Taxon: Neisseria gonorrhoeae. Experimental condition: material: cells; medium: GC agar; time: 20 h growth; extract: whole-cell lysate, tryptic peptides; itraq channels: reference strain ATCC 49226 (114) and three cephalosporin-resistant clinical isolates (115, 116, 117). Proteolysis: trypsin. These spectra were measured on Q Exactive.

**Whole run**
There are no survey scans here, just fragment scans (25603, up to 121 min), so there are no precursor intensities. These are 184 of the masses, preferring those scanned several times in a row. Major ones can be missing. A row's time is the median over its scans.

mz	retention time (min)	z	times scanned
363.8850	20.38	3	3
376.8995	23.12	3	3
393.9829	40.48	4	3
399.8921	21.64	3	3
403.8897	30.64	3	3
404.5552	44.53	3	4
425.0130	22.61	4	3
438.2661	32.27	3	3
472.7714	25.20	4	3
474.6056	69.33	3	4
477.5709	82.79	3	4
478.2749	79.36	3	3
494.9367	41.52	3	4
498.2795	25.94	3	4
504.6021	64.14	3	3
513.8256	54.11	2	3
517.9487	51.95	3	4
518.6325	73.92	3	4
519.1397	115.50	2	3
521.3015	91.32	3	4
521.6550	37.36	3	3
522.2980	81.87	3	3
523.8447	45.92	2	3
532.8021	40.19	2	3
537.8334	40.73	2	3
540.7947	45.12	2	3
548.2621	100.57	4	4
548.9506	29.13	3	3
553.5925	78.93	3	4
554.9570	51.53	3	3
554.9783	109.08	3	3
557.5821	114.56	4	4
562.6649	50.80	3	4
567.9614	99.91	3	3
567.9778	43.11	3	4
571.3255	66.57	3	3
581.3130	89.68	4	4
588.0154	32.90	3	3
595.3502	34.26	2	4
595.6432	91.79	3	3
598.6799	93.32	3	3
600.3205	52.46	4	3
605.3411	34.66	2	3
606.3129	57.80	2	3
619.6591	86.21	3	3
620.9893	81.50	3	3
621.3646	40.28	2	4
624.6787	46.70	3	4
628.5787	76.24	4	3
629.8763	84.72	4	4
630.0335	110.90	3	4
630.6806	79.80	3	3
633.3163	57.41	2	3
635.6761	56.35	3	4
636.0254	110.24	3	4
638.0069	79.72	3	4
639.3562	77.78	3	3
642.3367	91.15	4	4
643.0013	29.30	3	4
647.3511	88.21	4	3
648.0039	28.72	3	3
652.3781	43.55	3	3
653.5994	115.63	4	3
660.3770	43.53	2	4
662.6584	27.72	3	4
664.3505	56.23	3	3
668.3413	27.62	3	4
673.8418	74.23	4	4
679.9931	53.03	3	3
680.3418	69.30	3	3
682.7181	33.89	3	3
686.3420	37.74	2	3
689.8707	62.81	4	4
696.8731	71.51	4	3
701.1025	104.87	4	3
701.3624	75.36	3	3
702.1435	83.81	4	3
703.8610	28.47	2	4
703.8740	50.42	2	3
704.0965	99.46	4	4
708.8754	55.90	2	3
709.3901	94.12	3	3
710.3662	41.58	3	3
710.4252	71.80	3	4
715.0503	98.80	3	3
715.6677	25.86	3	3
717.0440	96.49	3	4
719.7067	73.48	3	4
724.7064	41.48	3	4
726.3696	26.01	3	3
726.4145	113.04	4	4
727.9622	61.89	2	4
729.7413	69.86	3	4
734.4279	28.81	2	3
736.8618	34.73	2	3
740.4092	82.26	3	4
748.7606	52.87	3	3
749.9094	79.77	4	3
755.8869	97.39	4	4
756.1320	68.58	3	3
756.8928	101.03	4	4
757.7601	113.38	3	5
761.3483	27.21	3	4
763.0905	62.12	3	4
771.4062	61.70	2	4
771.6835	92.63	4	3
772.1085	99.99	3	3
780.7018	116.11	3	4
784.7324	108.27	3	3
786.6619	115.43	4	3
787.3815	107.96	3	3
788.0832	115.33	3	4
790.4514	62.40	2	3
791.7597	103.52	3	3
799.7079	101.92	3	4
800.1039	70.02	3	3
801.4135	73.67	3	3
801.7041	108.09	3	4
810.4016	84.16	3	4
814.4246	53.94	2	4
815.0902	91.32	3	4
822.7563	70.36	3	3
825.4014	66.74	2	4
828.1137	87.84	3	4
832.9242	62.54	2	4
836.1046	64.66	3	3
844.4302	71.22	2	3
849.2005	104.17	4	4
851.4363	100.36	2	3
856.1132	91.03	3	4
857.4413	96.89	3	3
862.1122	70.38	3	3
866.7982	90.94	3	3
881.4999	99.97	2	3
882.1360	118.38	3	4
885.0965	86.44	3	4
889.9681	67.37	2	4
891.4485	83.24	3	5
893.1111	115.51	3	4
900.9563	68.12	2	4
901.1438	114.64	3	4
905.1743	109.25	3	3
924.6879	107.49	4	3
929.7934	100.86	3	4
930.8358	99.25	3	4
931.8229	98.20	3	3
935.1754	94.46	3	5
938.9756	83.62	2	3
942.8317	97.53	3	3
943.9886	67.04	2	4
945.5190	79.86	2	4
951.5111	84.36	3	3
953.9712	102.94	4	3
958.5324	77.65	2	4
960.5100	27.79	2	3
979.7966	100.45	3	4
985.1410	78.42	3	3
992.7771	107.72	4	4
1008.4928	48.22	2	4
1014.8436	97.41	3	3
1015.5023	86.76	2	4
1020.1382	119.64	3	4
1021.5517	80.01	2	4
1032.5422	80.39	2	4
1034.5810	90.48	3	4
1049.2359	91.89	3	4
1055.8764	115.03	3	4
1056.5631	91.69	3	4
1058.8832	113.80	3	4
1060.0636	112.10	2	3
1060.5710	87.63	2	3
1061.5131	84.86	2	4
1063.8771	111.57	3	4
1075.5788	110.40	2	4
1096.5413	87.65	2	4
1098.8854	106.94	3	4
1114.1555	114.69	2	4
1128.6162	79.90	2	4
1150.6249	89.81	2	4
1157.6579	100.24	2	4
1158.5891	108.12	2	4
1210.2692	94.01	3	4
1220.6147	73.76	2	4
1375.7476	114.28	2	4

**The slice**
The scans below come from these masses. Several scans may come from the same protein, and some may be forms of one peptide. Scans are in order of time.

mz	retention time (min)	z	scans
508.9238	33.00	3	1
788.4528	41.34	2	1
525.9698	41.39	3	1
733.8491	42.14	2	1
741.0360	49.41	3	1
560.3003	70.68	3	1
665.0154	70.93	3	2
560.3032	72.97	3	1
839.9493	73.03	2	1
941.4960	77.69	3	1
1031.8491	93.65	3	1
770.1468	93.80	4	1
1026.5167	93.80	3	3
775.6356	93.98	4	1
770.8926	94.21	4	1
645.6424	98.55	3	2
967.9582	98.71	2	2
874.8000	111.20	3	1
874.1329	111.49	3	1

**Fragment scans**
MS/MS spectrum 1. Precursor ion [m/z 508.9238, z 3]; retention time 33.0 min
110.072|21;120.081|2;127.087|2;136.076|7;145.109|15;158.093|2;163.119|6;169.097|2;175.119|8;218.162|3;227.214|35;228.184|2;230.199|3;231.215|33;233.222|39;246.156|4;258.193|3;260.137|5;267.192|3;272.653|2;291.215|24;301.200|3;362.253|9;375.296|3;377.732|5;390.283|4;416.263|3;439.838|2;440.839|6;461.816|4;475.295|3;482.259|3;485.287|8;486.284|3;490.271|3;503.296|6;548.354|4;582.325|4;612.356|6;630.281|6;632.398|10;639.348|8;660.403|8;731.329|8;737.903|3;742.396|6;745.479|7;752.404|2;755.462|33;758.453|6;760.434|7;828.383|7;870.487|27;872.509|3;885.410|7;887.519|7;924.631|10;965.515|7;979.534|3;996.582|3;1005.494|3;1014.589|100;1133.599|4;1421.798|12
Possible sequences:
#1 [+144.1021]-TIGSHGPTYYER (prob. 0.98)
From: Phosphoethanolamine transferase EptA (eptA, A0AB74EE41)
Ion assignments: y1 = 175.12 | y4 = 630.28 | y5 = 731.33 | y6 = 828.38 | y7 = 885.41 | b1 = 246.16 | b3 = 416.26 | b4 = 503.30 | y1-NH3 = 158.09 | b4-H2O = 485.29 | a1 = 218.16 | imm(H) = 110.07 | imm(Y) = 136.08 | whole tag = 145.11

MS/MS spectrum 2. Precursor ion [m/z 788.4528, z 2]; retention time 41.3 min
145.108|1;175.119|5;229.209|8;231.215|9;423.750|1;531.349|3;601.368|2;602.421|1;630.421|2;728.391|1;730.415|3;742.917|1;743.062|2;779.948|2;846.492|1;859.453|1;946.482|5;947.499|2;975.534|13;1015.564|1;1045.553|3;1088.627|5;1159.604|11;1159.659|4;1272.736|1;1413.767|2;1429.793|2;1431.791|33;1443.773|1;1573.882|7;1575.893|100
Possible sequences:
#1 [+144.1021]-K[+144.1021]NVSEELALER (prob. 0.99)
From: Secreted protein (E8M63_04535, A0A1D3I344)
Ion assignments: y1 = 175.12 | y5 = 601.37 | y6 = 730.42 | y7 = 859.45 | y8 = 946.48 | y9 = 1045.55 | y10 = 1159.60 | b2 = 531.35 | b3 = 630.42 | b5 = 846.49 | b5(2+) = 423.75 | b6 = 975.53 | b7 = 1088.63 | b8 = 1159.66 | b9 = 1272.74 | a3 = 602.42 | p-NH3(2+) = 779.95 | p = 1575.89 | whole tag = 145.11

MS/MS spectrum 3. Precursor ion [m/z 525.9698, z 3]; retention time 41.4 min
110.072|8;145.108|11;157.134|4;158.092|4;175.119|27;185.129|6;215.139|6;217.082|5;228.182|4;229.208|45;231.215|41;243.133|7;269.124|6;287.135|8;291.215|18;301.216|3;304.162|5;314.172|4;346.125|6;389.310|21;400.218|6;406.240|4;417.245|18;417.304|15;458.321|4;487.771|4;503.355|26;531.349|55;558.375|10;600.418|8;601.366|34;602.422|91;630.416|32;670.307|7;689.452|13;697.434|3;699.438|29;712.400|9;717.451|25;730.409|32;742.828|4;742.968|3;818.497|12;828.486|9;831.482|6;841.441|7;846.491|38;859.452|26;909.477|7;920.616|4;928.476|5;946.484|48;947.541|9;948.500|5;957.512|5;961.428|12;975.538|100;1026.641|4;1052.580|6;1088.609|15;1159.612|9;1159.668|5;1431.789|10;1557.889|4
Same neutral mass as scan 2, in a different charge state and at about the same time. Shared peaks include that scan's b5, b6, b7, y1, y5, y6, y7 and y8.
Possible sequences:
#1 [+144.1021]-K[+144.1021]NVSEELALER (prob. 0.99)
From: Secreted protein (E8M63_04535, A0A1D3I344)
Ion assignments: y1 = 175.12 | y2 = 304.16 | y3 = 417.25 | y5 = 601.37 | y6 = 730.41 | y7 = 859.45 | y8 = 946.48 | b1 = 417.30 | b2 = 531.35 | b3 = 630.42 | b4 = 717.45 | b5 = 846.49 | b6 = 975.54 | b7 = 1088.61 | y1-NH3 = 158.09 | y2-NH3 = 287.14 | y3-NH3 = 400.22 | y6-H2O = 712.40 | y7-H2O = 841.44 | y8-H2O = 928.48 | b4-H2O = 699.44 | b5-H2O = 828.49 | a1 = 389.31 | a2 = 503.36 | a3 = 602.42 | a4 = 689.45 | a5 = 818.50 | a6 = 947.54 | int. LA-CO = 157.13 | int. LA = 185.13 | int. EL-CO = 215.14 | int. SE = 217.08 | int. EL = 243.13 | int. ELA = 314.17 | int. SEE = 346.13 | whole tag = 145.11

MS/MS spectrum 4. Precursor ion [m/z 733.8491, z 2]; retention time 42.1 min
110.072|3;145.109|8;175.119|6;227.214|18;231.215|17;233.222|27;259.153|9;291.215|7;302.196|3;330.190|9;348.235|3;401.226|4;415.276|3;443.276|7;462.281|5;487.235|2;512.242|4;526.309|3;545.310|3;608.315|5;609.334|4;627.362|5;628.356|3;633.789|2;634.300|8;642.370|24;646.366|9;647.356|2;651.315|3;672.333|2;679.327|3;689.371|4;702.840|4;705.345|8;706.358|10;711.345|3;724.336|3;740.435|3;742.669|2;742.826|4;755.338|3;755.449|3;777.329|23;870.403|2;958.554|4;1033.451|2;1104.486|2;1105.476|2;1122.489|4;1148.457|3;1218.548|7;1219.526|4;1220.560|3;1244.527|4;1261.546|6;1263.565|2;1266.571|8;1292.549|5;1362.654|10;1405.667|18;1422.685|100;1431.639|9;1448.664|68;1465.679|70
Possible sequences: no reliable match

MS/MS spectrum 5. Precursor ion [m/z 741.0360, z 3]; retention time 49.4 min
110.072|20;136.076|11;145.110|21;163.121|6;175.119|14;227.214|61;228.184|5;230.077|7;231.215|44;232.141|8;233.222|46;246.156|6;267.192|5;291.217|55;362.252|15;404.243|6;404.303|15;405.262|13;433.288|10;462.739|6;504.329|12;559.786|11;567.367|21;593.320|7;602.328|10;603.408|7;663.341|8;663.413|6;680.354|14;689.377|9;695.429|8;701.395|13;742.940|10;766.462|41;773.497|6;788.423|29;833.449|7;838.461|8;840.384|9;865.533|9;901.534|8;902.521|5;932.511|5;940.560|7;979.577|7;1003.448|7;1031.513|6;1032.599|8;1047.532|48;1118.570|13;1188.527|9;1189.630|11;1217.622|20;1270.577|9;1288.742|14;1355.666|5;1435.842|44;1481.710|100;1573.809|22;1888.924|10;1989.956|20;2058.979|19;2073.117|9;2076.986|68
Possible sequences:
#1 [+144.1021]-YLEREPDAVYC[+57.0215]SC[+57.0215]AAK[+144.1021] isolated at M+1 (prob. 0.90)
From: 7-methyl-GTP pyrophosphatase (NGO_2175, Q5F4W9)
Ion assignments: y1 = 291.22 | y2 = 362.25 | y3 = 433.29 | y4 = 593.32 | y5 = 680.35 | y6 = 840.38 | y7 = 1003.45 | b6 = 932.51 | b7 = 1047.53 | b8 = 1118.57 | b8(2+) = 559.79 | b9 = 1217.62 | y10-H2O = 1270.58 | b4-NH3 = 689.38 | a9 = 1189.63 | imm(Y) = 136.08 | whole tag = 145.11

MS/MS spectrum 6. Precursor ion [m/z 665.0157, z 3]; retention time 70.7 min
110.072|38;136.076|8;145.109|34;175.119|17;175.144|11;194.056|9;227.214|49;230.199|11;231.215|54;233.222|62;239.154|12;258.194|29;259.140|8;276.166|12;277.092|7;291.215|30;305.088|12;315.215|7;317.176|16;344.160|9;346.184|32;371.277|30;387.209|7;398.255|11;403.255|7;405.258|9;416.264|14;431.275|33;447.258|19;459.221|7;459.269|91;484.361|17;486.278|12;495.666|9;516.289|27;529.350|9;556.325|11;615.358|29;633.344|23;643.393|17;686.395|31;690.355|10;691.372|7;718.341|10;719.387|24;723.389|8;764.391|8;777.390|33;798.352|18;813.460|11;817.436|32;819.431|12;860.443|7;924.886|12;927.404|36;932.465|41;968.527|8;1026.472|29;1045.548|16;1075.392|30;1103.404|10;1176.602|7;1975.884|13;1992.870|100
Possible sequences:
#1 [+144.1021]-SNIPYTQLDMAVVQNR (prob. 0.99)
From: Phosphoethanolamine transferase EptA (eptA, A0AB74EE41)
Ion assignments: y1 = 175.12 | y4 = 516.29 | y5 = 615.36 | y6 = 686.40 | y7 = 817.44 | y8 = 932.47 | y9 = 1045.55 | b2 = 346.18 | b3 = 459.27 | b4 = 556.33 | b5 = 719.39 | b9 = 1176.60 | a3 = 431.28 | int. PYTQLD = 718.34 | imm(Y) = 136.08 | whole tag = 145.11

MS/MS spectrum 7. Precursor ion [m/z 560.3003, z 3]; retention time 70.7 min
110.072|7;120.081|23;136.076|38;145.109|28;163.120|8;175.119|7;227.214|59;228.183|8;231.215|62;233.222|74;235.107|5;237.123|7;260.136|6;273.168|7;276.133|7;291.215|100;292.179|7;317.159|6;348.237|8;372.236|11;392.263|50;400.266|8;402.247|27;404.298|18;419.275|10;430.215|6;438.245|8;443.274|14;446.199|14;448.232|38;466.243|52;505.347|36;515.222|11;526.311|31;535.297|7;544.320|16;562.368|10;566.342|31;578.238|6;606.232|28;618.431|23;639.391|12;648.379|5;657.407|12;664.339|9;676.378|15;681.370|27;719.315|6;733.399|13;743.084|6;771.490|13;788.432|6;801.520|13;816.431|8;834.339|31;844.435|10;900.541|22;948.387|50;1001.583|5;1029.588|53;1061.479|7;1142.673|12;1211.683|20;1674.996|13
Possible sequences:
#1 [+144.1021]-N[+0.9840]GEC[+57.0215]LDNILLTK[+144.1021] (prob. 0.99)
From: Phosphoethanolamine transferase EptA (eptA, A0AB74EE41)
Ion assignments: y1 = 291.22 | y2 = 392.26 | y3 = 505.35 | y4 = 618.43 | b1 = 260.14 | b2 = 317.16 | b3 = 446.20 | b4 = 606.23 | b5 = 719.32 | b6 = 834.34 | b7 = 948.39 | b8 = 1061.48 | a4 = 578.24 | whole tag = 145.11

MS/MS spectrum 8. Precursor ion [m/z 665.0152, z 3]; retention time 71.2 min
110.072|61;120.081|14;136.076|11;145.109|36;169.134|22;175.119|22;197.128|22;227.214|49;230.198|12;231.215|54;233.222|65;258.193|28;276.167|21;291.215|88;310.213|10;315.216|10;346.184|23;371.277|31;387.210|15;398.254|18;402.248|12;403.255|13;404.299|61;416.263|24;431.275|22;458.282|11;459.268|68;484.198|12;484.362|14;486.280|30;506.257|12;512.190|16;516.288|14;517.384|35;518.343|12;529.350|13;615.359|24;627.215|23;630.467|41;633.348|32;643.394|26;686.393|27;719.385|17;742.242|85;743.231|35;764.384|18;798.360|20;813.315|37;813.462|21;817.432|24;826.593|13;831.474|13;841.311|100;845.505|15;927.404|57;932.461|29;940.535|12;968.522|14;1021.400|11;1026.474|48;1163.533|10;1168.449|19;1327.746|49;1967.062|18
Same precursor as scan 6. Shared peaks include that scan's b3, b5, y1, y4, y5, y6, y7 and y8.
Possible sequences:
#1 [+144.1021]-SNIPYTQLDMAVVQNR (prob. 0.99)
From: Phosphoethanolamine transferase EptA (eptA, A0AB74EE41)
Ion assignments: y1 = 175.12 | y4 = 516.29 | y5 = 615.36 | y6 = 686.39 | y7 = 817.43 | y8 = 932.46 | b2 = 346.18 | b3 = 459.27 | b5 = 719.39 | a3 = 431.28 | imm(Y) = 136.08 | whole tag = 145.11

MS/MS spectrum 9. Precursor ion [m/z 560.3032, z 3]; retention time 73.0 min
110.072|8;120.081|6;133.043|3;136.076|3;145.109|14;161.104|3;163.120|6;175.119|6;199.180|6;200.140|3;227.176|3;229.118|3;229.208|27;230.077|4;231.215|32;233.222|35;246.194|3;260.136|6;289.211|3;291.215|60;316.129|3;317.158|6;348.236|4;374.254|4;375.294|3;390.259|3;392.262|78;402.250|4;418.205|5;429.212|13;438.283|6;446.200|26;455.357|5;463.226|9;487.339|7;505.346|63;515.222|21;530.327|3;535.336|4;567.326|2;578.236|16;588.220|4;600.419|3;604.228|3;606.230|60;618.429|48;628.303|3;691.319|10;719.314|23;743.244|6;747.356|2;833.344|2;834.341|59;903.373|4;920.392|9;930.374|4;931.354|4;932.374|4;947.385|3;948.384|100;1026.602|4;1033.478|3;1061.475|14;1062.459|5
The same precursor as scan 7, but 2 min later. Shared peaks include scan 7's b5, b6, b7, b8, y1, y2, y3 and y4.
Possible sequences:
#1 [+144.1021]-N[+0.9840]GEC[+57.0215]LDNILLTK[+144.1021] (prob. 0.99)
From: Phosphoethanolamine transferase EptA (eptA, A0AB74EE41)
Ion assignments: y1 = 291.22 | y2 = 392.26 | y3 = 505.35 | y4 = 618.43 | b1 = 260.14 | b2 = 317.16 | b3 = 446.20 | b4 = 606.23 | b5 = 719.31 | b6 = 834.34 | b7 = 948.38 | b8 = 1061.48 | y2-H2O = 374.25 | y3-H2O = 487.34 | y4-H2O = 600.42 | b4-H2O = 588.22 | b7-H2O = 930.37 | b7-NH3 = 931.35 | a3 = 418.21 | a4 = 578.24 | a5 = 691.32 | a7 = 920.39 | a8 = 1033.48 | int. IL-CO = 199.18 | int. IL = 227.18 | int. LD = 229.12 | int. DN = 230.08 | imm(C(cam)) = 133.04 | whole tag = 145.11

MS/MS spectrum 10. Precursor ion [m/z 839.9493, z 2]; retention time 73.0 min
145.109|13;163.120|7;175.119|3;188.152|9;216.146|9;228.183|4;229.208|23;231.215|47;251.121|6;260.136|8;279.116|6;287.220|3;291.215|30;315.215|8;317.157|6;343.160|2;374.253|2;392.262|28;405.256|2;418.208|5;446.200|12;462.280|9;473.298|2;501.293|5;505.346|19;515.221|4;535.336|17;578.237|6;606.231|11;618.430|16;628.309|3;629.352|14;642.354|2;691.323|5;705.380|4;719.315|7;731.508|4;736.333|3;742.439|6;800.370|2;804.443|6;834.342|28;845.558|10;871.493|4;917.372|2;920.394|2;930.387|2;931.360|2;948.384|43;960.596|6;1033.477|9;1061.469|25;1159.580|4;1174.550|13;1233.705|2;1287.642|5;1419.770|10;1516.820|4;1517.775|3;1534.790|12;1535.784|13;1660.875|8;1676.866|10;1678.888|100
The same neutral mass as scan 9, in a different charge state and at about the same time. Shared peaks include scan 9's b5, b6, b7, b8, y1, y2, y3 and y4.
Possible sequences:
#1 [+144.1021]-N[+0.9840]GEC[+57.0215]LDNILLTK[+144.1021] (prob. 0.99)
From: Phosphoethanolamine transferase EptA (eptA, A0AB74EE41)
Ion assignments: y1 = 291.22 | y2 = 392.26 | y3 = 505.35 | y4 = 618.43 | y5 = 731.51 | y6 = 845.56 | y9 = 1233.71 | y11 = 1419.77 | b1 = 260.14 | b2 = 317.16 | b3 = 446.20 | b4 = 606.23 | b5 = 719.32 | b6 = 834.34 | b7 = 948.38 | b8 = 1061.47 | b9 = 1174.55 | b10 = 1287.64 | y2-H2O = 374.25 | b7-NH3 = 931.36 | a3 = 418.21 | a4 = 578.24 | a5 = 691.32 | a7 = 920.39 | a8 = 1033.48 | p = 1678.89 | int. LDN = 343.16 | whole tag = 145.11

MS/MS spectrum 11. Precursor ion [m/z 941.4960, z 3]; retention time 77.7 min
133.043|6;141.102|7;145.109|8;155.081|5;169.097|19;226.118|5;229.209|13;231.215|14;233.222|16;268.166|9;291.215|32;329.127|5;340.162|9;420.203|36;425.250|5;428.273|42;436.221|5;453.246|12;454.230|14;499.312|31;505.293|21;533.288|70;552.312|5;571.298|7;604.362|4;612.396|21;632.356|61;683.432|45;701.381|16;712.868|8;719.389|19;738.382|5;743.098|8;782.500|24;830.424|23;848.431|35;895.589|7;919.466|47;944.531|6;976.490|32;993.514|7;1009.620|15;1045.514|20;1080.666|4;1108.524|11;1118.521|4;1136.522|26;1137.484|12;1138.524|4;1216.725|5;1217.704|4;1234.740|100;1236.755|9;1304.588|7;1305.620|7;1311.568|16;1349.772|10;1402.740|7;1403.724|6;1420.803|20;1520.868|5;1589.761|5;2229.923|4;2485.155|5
Possible sequences: no reliable match
Seems to contain ions of: [+144.1021]-SMGIVSEAGC[+57.0215]PAVADPGANLVALAHK[+144.1021] (3+), giving y1 = 291.22 | b3 = 420.20 | y2 = 428.27 | y3 = 499.31 | b4 = 533.29 | y4 = 612.40 | b5 = 632.36 | y5 = 683.43 | b6 = 719.39 | y6 = 782.50 | b7 = 848.43 | y7 = 895.59 | b8 = 919.47 | b9 = 976.49 | y9 = 1080.67 | b10 = 1136.52 | y11 = 1234.74 | y12 = 1349.77 | y13 = 1420.80

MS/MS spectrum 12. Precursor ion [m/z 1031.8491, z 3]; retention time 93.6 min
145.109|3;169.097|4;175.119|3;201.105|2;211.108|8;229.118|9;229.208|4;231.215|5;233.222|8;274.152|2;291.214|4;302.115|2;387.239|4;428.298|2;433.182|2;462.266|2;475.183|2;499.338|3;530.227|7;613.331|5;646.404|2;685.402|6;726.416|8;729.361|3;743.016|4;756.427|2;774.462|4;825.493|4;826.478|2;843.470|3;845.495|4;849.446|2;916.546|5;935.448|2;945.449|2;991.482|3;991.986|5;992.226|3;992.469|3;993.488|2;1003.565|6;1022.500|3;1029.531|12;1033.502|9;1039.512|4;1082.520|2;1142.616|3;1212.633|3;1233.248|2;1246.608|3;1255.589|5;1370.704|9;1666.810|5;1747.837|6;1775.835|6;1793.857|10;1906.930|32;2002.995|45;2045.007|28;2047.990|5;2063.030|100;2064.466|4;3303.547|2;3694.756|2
Possible sequences:
#1 [+144.1021]-LGIAFQAASPDFDETPM[+15.9949]LGESAPQTALR (prob. 0.85)
From: 7-methyl-GTP pyrophosphatase (NGO_2175, Q5F4W9)
Ion assignments: y1 = 175.12 | y6 = 685.40 | y7 = 756.43 | y8 = 843.47 | y10 = 1029.53 | y11 = 1142.62 | b3 = 428.30 | b4 = 499.34 | b5 = 646.40 | b6 = 774.46 | b7 = 845.50 | b8 = 916.55 | b9 = 1003.57 | b18-NH3 = 2047.99 | whole tag = 145.11

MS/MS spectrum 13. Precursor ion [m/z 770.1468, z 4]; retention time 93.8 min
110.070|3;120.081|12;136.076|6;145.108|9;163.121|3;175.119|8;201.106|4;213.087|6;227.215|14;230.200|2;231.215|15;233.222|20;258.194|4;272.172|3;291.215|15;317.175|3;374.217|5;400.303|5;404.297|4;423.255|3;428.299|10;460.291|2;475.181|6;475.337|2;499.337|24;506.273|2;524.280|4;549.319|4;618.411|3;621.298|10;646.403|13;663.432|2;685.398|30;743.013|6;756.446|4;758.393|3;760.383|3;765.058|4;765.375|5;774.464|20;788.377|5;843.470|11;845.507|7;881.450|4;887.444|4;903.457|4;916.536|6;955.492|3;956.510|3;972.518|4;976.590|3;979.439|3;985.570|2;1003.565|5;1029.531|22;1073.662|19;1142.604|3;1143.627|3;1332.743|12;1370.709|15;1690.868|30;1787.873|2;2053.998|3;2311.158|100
Against scan 12, this peptide measures about 15.97 Da lighter. Shared peaks include that scan's b7, b8, b9, y1, y6, y8, y10 and y11.
Possible sequences:
#1 [+144.1021]-LGIAFQAASPDFDETPMLGESAPQTALR (prob. 0.90)
From: 7-methyl-GTP pyrophosphatase (NGO_2175, Q5F4W9)
Ion assignments: y1 = 175.12 | y4 = 460.29 | y6 = 685.40 | y7 = 756.45 | y8 = 843.47 | y9 = 972.52 | y10 = 1029.53 | y11 = 1142.60 | y13 = 1370.71 | b1 = 258.19 | b3 = 428.30 | b4 = 499.34 | b5 = 646.40 | b6 = 774.46 | b7 = 845.51 | b8 = 916.54 | b9 = 1003.57 | y9-NH3 = 955.49 | y10-H2O(2+) = 506.27 | b9-H2O = 985.57 | b16-NH3 = 1787.87 | a1 = 230.20 | a3 = 400.30 | a5 = 618.41 | int. PDFD = 475.18 | imm(F) = 120.08 | whole tag = 145.11

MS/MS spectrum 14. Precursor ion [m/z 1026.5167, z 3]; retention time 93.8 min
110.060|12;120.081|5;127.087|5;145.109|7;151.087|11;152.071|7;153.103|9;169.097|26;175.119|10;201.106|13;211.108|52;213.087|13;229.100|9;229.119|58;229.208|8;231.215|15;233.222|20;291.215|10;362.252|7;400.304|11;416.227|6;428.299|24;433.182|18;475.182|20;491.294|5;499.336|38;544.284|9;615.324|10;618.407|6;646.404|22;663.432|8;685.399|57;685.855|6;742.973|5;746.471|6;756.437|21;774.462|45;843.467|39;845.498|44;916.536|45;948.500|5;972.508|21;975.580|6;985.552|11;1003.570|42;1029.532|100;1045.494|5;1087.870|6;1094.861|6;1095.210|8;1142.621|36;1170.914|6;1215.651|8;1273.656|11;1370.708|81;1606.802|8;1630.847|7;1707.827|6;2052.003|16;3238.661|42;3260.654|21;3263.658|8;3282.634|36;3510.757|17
The same neutral mass as scan 13, in a different charge state and at about the same time. Shared peaks include scan 13's y1, y6, y7, y8, y9, y10, y11 and y13.
Possible sequences:
#1 [+144.1021]-LGIAFQAASPDFDETPMLGESAPQTALR (prob. 0.99)
From: 7-methyl-GTP pyrophosphatase (NGO_2175, Q5F4W9)
Ion assignments: y1 = 175.12 | y6 = 685.40 | y7 = 756.44 | y8 = 843.47 | y9 = 972.51 | y10 = 1029.53 | y11 = 1142.62 | y12 = 1273.66 | y13 = 1370.71 | y13(2+) = 685.86 | b3 = 428.30 | b4 = 499.34 | b5 = 646.40 | b6 = 774.46 | b7 = 845.50 | b8 = 916.54 | b9 = 1003.57 | b11 = 1215.65 | b15 = 1707.83 | b9-H2O = 985.55 | a3 = 400.30 | a5 = 618.41 | a6 = 746.47 | a9 = 975.58 | int. AP = 169.10 | int. PM-CO = 201.11 | int. PD = 213.09 | int. PM = 229.10 | int. PDFD = 475.18 | imm(F) = 120.08 | whole tag = 145.11

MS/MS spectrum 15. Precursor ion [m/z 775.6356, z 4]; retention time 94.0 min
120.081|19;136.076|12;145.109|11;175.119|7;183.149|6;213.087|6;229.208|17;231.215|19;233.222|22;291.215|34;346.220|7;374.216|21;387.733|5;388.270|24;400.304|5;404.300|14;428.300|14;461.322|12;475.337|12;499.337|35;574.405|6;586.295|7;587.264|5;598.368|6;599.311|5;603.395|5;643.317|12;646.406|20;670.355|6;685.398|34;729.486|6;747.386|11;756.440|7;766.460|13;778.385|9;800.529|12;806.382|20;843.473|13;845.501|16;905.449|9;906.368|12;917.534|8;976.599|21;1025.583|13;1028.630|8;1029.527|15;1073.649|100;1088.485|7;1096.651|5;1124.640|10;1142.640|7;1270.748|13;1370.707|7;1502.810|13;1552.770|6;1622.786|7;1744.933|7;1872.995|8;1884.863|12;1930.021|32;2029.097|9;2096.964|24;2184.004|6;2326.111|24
Relative to scan 13, the neutral mass is about 21.96 Da heavier. Recurring here: scan 13's b5, b7, y1, y6, y7, y8, y10 and y13.
Possible sequences:
#1 [+144.1021]-LGIAFQAASPDFDETPMLGESAPQTALR and a sodium ion in place of a proton (+21.982 Da), position not fixed by the fragments (prob. 0.90)
From: 7-methyl-GTP pyrophosphatase (NGO_2175, Q5F4W9)
Ion assignments: y1 = 175.12 | y6 = 685.40 | y7 = 756.44 | y8 = 843.47 | y10 = 1029.53 | y13 = 1370.71 | y15 = 1622.79 | y17 = 1884.86 | y19 = 2096.96 | y20 = 2184.00 | b3 = 428.30 | b4 = 499.34 | b5 = 646.41 | b7 = 845.50 | b21-H2O = 2326.11 | a3 = 400.30 | imm(F) = 120.08 | whole tag = 145.11

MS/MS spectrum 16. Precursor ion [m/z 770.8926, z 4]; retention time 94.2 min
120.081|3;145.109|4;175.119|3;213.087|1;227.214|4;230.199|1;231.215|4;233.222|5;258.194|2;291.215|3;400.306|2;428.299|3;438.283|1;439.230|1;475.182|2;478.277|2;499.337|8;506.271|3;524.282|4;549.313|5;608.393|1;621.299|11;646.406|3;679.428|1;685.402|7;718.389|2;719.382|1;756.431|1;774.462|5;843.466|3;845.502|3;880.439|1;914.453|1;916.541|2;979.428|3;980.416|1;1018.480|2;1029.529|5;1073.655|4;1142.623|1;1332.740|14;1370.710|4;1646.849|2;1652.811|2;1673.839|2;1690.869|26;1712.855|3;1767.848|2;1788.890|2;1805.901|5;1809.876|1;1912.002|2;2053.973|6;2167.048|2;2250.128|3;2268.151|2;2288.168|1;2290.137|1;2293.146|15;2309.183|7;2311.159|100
Possible sequences:
#1 [+144.1021]-LGIAFQAASPDFDETPMLGESAPQTALR isolated at M+3 (prob. 0.99)
From: 7-methyl-GTP pyrophosphatase (NGO_2175, Q5F4W9)
Ion assignments: y1 = 175.12 | y6 = 685.40 | y7 = 756.43 | y8 = 843.47 | y10 = 1029.53 | y11 = 1142.62 | y13 = 1370.71 | b1 = 258.19 | b3 = 428.30 | b4 = 499.34 | b5 = 646.41 | b6 = 774.46 | b7 = 845.50 | b8 = 916.54 | y10-H2O(2+) = 506.27 | a1 = 230.20 | a3 = 400.31 | imm(F) = 120.08 | whole tag = 145.11

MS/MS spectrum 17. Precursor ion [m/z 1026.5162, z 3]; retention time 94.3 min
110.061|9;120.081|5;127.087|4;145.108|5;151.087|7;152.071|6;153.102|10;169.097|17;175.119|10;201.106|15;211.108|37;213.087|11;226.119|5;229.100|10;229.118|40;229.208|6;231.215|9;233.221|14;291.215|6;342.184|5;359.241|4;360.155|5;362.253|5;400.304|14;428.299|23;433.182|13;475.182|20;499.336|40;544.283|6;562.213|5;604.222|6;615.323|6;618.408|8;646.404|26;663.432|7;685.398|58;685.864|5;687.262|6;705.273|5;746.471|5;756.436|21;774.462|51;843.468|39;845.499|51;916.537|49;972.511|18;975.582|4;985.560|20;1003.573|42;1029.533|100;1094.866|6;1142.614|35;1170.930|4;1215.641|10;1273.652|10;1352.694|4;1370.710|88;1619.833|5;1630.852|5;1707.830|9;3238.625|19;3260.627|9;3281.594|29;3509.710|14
The same precursor as scan 14. Shared peaks include that scan's y7, y8, y9, y10, y11, y12, y13 and y13(2+).
Possible sequences:
#1 [+144.1021]-LGIAFQAASPDFDETPMLGESAPQTALR (prob. 0.99)
From: 7-methyl-GTP pyrophosphatase (NGO_2175, Q5F4W9)
Ion assignments: y1 = 175.12 | y3 = 359.24 | y6 = 685.40 | y7 = 756.44 | y8 = 843.47 | y9 = 972.51 | y10 = 1029.53 | y11 = 1142.61 | y12 = 1273.65 | y13 = 1370.71 | y13(2+) = 685.86 | b3 = 428.30 | b4 = 499.34 | b5 = 646.40 | b6 = 774.46 | b7 = 845.50 | b8 = 916.54 | b9 = 1003.57 | b11 = 1215.64 | b15 = 1707.83 | y13-H2O = 1352.69 | b9-H2O = 985.56 | a3 = 400.30 | a5 = 618.41 | a6 = 746.47 | int. AP = 169.10 | int. PM-CO = 201.11 | int. PD = 213.09 | int. PQ = 226.12 | int. PM = 229.10 | int. PML = 342.18 | int. PDF = 360.16 | int. PDFD = 475.18 | int. PDFDE = 604.22 | int. PDFDET = 705.27 | imm(F) = 120.08 | whole tag = 145.11

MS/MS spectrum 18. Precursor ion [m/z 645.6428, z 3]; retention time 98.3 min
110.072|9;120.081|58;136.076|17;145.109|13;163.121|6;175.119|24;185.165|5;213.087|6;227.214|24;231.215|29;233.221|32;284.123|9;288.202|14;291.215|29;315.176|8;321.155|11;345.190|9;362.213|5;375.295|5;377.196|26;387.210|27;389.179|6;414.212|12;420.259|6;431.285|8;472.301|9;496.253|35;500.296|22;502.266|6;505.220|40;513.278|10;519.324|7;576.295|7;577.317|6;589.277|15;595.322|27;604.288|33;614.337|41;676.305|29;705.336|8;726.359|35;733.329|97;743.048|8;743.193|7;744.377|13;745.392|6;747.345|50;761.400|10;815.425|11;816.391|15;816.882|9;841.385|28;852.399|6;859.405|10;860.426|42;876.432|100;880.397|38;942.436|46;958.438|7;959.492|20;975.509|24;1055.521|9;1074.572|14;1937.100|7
Possible sequences:
#1 [+144.1021]-AEC[+57.0215]VEFITDMVSAYR (prob. 0.99)
From: UDP-N-acetylglucosamine--N-acetylmuramyl-(pentapeptide) pyrophosphoryl-undecaprenol N-acetylglucosamine transferase (murG, Q5F6L8)
Ion assignments: y1 = 175.12 | y4 = 496.25 | y5 = 595.32 | y6 = 726.36 | y7 = 841.39 | y8 = 942.44 | y9 = 1055.52 | b2 = 345.19 | b3 = 505.22 | b4 = 604.29 | b5 = 733.33 | b6 = 880.40 | y2-NH3 = 321.16 | a4 = 576.30 | a5 = 705.34 | a6 = 852.40 | imm(F) = 120.08 | imm(Y) = 136.08 | whole tag = 145.11
Probably mixed in: [+144.1021]-AGNLNFDVVIASPDAMR (3+), giving y3 = 377.20 | b3 = 387.21 | b4 = 500.30 | y5 = 589.28 | b5 = 614.34 | y6 = 676.31 | y7 = 747.35 | y8 = 860.43 | b7 = 876.43 | y9 = 959.49 | b8 = 975.51 | b9 = 1074.57

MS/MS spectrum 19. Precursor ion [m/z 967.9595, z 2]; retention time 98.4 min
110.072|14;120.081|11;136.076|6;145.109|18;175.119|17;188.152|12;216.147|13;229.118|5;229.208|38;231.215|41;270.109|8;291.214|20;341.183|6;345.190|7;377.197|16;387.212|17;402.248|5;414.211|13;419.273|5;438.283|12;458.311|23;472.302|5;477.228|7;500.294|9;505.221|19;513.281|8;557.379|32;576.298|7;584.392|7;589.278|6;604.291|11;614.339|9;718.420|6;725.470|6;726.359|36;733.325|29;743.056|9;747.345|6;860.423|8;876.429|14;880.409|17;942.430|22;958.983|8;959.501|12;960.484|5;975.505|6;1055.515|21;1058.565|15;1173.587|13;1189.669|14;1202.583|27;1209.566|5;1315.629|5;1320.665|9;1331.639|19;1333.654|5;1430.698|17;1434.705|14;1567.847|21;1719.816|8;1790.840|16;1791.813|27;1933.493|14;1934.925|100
The same neutral mass as scan 18, at another charge and at about the same time. The peaks in common include that scan's b3, b4, b5, b6, y1, y6, y8 and y9.
Possible sequences:
#1 [+144.1021]-AEC[+57.0215]VEFITDMVSAYR (prob. 0.99)
From: UDP-N-acetylglucosamine--N-acetylmuramyl-(pentapeptide) pyrophosphoryl-undecaprenol N-acetylglucosamine transferase (murG, Q5F6L8)
Ion assignments: y1 = 175.12 | y6 = 726.36 | y8 = 942.43 | y9 = 1055.52 | y10 = 1202.58 | y11 = 1331.64 | y12 = 1430.70 | b1 = 216.15 | b2 = 345.19 | b3 = 505.22 | b4 = 604.29 | b5 = 733.33 | b6 = 880.41 | b9 = 1209.57 | a1 = 188.15 | a3 = 477.23 | a4 = 576.30 | p = 1934.93 | imm(F) = 120.08 | imm(Y) = 136.08 | whole tag = 145.11
Probably mixed in: [+144.1021]-AGNLNFDVVIASPDAMR (2+), giving y3 = 377.20 | b3 = 387.21 | b4 = 500.29 | y5 = 589.28 | b5 = 614.34 | y7 = 747.35 | b7 = 876.43 | y9 = 959.50 | b8 = 975.51 | y10 = 1058.57 | y11 = 1173.59 | y12 = 1320.67 | y13 = 1434.71

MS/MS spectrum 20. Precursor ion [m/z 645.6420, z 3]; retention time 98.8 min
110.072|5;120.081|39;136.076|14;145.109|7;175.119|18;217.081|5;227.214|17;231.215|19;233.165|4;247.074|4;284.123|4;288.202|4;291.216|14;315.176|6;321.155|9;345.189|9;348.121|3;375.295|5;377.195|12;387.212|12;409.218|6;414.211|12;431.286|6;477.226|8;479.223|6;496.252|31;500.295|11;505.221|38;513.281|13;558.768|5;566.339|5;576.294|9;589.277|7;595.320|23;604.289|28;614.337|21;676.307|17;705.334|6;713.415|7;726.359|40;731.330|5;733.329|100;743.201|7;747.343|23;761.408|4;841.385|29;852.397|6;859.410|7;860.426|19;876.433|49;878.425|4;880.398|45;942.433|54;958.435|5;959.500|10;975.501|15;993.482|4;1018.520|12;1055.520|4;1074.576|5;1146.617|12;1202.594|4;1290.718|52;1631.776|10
The same neutral mass as scan 19, in a different charge state and at about the same time. Recurring here: that scan's b4, b5, b6, y1, y6, y8, y9 and y10.
Possible sequences:
#1 [+144.1021]-AEC[+57.0215]VEFITDMVSAYR (prob. 0.99)
From: UDP-N-acetylglucosamine--N-acetylmuramyl-(pentapeptide) pyrophosphoryl-undecaprenol N-acetylglucosamine transferase (murG, Q5F6L8)
Ion assignments: y1 = 175.12 | y3 = 409.22 | y4 = 496.25 | y5 = 595.32 | y6 = 726.36 | y7 = 841.39 | y8 = 942.43 | y9 = 1055.52 | y10 = 1202.59 | b2 = 345.19 | b3 = 505.22 | b4 = 604.29 | b5 = 733.33 | b6 = 880.40 | b7 = 993.48 | y2-NH3 = 321.16 | y4-NH3 = 479.22 | a3 = 477.23 | a4 = 576.29 | a5 = 705.33 | int. TD = 217.08 | int. DM = 247.07 | int. TDM = 348.12 | imm(F) = 120.08 | imm(Y) = 136.08 | whole tag = 145.11
Probably mixed in: [+144.1021]-AGNLNFDVVIASPDAMR (3+), giving y3 = 377.20 | b3 = 387.21 | b4 = 500.30 | y5 = 589.28 | b5 = 614.34 | y6 = 676.31 | y7 = 747.34 | b6 = 761.41 | y8 = 860.43 | b7 = 876.43 | y9 = 959.50 | b8 = 975.50 | b9 = 1074.58

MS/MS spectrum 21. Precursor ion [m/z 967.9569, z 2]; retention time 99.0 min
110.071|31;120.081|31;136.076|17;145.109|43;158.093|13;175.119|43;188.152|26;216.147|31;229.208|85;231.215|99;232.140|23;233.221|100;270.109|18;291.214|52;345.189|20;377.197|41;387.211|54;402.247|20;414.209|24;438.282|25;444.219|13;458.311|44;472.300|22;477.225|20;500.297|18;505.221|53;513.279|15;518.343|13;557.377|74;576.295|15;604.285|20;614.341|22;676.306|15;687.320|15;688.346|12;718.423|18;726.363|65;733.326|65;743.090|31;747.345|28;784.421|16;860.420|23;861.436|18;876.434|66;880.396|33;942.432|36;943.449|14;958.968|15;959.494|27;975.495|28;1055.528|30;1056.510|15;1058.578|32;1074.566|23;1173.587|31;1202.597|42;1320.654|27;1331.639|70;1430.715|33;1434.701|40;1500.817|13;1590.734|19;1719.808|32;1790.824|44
The same neutral mass as scan 20, at another charge and at about the same time. Recurring here: that scan's b4, b5, b6, y1, y6, y8, y9 and y10.
Possible sequences:
#1 [+144.1021]-AEC[+57.0215]VEFITDMVSAYR (prob. 0.99)
From: UDP-N-acetylglucosamine--N-acetylmuramyl-(pentapeptide) pyrophosphoryl-undecaprenol N-acetylglucosamine transferase (murG, Q5F6L8)
Ion assignments: y1 = 175.12 | y6 = 726.36 | y8 = 942.43 | y9 = 1055.53 | y10 = 1202.60 | y11 = 1331.64 | y12 = 1430.72 | y13 = 1590.73 | b1 = 216.15 | b2 = 345.19 | b3 = 505.22 | b4 = 604.29 | b5 = 733.33 | b6 = 880.40 | y1-NH3 = 158.09 | a1 = 188.15 | a3 = 477.23 | a4 = 576.30 | p-H2O(2+) = 958.97 | imm(F) = 120.08 | imm(Y) = 136.08 | whole tag = 145.11
Probably mixed in: [+144.1021]-AGNLNFDVVIASPDAMR (2+), giving y3 = 377.20 | b3 = 387.21 | b4 = 500.30 | b5 = 614.34 | y6 = 676.31 | y7 = 747.35 | b7 = 876.43 | y9 = 959.49 | b9 = 1074.57 | y11 = 1173.59 | y13 = 1434.70

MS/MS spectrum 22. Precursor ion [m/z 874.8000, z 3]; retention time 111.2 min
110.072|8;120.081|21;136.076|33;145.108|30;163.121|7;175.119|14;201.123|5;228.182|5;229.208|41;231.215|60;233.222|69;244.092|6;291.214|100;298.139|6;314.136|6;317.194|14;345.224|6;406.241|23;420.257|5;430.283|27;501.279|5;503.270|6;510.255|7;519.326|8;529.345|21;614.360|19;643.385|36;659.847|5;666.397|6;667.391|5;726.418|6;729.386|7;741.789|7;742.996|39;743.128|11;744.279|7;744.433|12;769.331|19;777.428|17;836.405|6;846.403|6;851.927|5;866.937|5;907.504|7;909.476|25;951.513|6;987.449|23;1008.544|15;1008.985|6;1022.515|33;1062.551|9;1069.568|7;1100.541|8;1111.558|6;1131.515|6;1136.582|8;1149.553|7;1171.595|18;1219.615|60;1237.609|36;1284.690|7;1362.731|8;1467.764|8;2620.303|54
Possible sequences:
#1 [+144.1021]-ATLVNTYDNTVLYVDQFIDK[+144.1021] isolated at M+2 (prob. 0.99)
From: Phosphoethanolamine transferase EptA (eptA, A0AB74EE41)
Ion assignments: y1 = 291.21 | y2 = 406.24 | y3 = 519.33 | y4 = 666.40 | y6 = 909.48 | y7 = 1008.54 | y8 = 1171.60 | y9 = 1284.69 | b2 = 317.19 | b3 = 430.28 | b4 = 529.35 | b5 = 643.39 | b6 = 744.43 | b7 = 907.50 | b8 = 1022.52 | b9 = 1136.58 | b10 = 1237.61 | y5-NH3 = 777.43 | y11-NH3 = 1467.76 | b6-H2O = 726.42 | b10-H2O = 1219.62 | int. TV = 201.12 | int. DQ = 244.09 | imm(F) = 120.08 | imm(Y) = 136.08 | whole tag = 145.11

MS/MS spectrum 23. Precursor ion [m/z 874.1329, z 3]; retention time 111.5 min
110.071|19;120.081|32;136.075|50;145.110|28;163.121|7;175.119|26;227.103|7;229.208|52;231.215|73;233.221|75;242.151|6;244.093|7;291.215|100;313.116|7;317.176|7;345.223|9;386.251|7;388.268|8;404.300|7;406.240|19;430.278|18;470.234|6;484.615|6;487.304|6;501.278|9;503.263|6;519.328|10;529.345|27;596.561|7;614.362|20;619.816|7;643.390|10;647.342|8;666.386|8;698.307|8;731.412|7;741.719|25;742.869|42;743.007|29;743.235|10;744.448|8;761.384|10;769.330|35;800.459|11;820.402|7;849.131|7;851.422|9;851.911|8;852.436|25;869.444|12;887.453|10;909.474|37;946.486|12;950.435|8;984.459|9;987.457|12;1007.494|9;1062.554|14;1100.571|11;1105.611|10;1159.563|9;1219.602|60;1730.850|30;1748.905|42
Possible sequences:
#1 [+144.1021]-ATLVNTYDNTVLYVDQFIDK[+144.1021] (prob. 0.90)
From: Phosphoethanolamine transferase EptA (eptA, A0AB74EE41)
Ion assignments: y1 = 291.22 | y2 = 406.24 | y3 = 519.33 | y4 = 666.39 | y6 = 909.47 | b3 = 430.28 | b4 = 529.35 | b5 = 643.39 | b6 = 744.45 | b10-H2O = 1219.60 | imm(F) = 120.08 | imm(Y) = 136.08 | whole tag = 145.11

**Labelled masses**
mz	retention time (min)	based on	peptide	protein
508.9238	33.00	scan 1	[+144.1021]-TIGSHGPTYYER	eptA
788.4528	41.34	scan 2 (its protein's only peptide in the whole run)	[+144.1021]-K[+144.1021]NVSEELALER	Secreted protein (A0A1D3I344) (rests on one peptide)
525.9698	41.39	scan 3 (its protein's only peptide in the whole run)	[+144.1021]-K[+144.1021]NVSEELALER	Secreted protein (A0A1D3I344) (rests on one peptide)
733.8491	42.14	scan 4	unknown	-
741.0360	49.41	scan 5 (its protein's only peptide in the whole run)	[+144.1021]-YLEREPDAVYC[+57.0215]SC[+57.0215]AAK[+144.1021] isolated at M+1	NGO_2175 (rests on one peptide)
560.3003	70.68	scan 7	[+144.1021]-N[+0.9840]GEC[+57.0215]LDNILLTK[+144.1021]	eptA
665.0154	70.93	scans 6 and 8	[+144.1021]-SNIPYTQLDMAVVQNR	eptA
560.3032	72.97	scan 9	[+144.1021]-N[+0.9840]GEC[+57.0215]LDNILLTK[+144.1021]	eptA
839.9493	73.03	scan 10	[+144.1021]-N[+0.9840]GEC[+57.0215]LDNILLTK[+144.1021]	eptA
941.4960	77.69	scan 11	unknown	-
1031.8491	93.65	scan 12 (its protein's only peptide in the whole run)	[+144.1021]-LGIAFQAASPDFDETPM[+15.9949]LGESAPQTALR	NGO_2175 (rests on one peptide)
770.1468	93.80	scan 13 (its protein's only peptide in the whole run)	[+144.1021]-LGIAFQAASPDFDETPMLGESAPQTALR	NGO_2175 (rests on one peptide)
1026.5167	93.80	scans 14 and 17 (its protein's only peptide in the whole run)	[+144.1021]-LGIAFQAASPDFDETPMLGESAPQTALR	NGO_2175 (rests on one peptide)
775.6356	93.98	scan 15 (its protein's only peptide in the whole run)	[+144.1021]-LGIAFQAASPDFDETPMLGESAPQTALR plus a sodium ion in place of a proton (+21.982 Da), site not determined	NGO_2175 (rests on one peptide)
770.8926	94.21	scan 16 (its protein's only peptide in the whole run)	[+144.1021]-LGIAFQAASPDFDETPMLGESAPQTALR isolated at M+3	NGO_2175 (rests on one peptide)
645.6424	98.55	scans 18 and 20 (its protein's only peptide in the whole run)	[+144.1021]-AEC[+57.0215]VEFITDMVSAYR	murG (rests on one peptide)
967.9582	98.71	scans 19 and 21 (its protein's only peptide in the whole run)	[+144.1021]-AEC[+57.0215]VEFITDMVSAYR	murG (rests on one peptide)
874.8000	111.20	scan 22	[+144.1021]-ATLVNTYDNTVLYVDQFIDK[+144.1021] isolated at M+2	eptA
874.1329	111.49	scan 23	[+144.1021]-ATLVNTYDNTVLYVDQFIDK[+144.1021]	eptA

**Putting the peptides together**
- Scans 1, 6, 7, 8, 9, 10, 22 and 23: 4 peptides of Phosphoethanolamine transferase EptA (eptA, A0AB74EE41). These scans cover residues 210-225, 350-361, 379-390 and 413-432 of its 544 residues.
- Scans 5, 12, 13, 14, 15, 16 and 17: 2 peptides of 7-methyl-GTP pyrophosphatase (NGO_2175, Q5F4W9). These scans cover residues 23-50 and 141-156 of its 196 residues.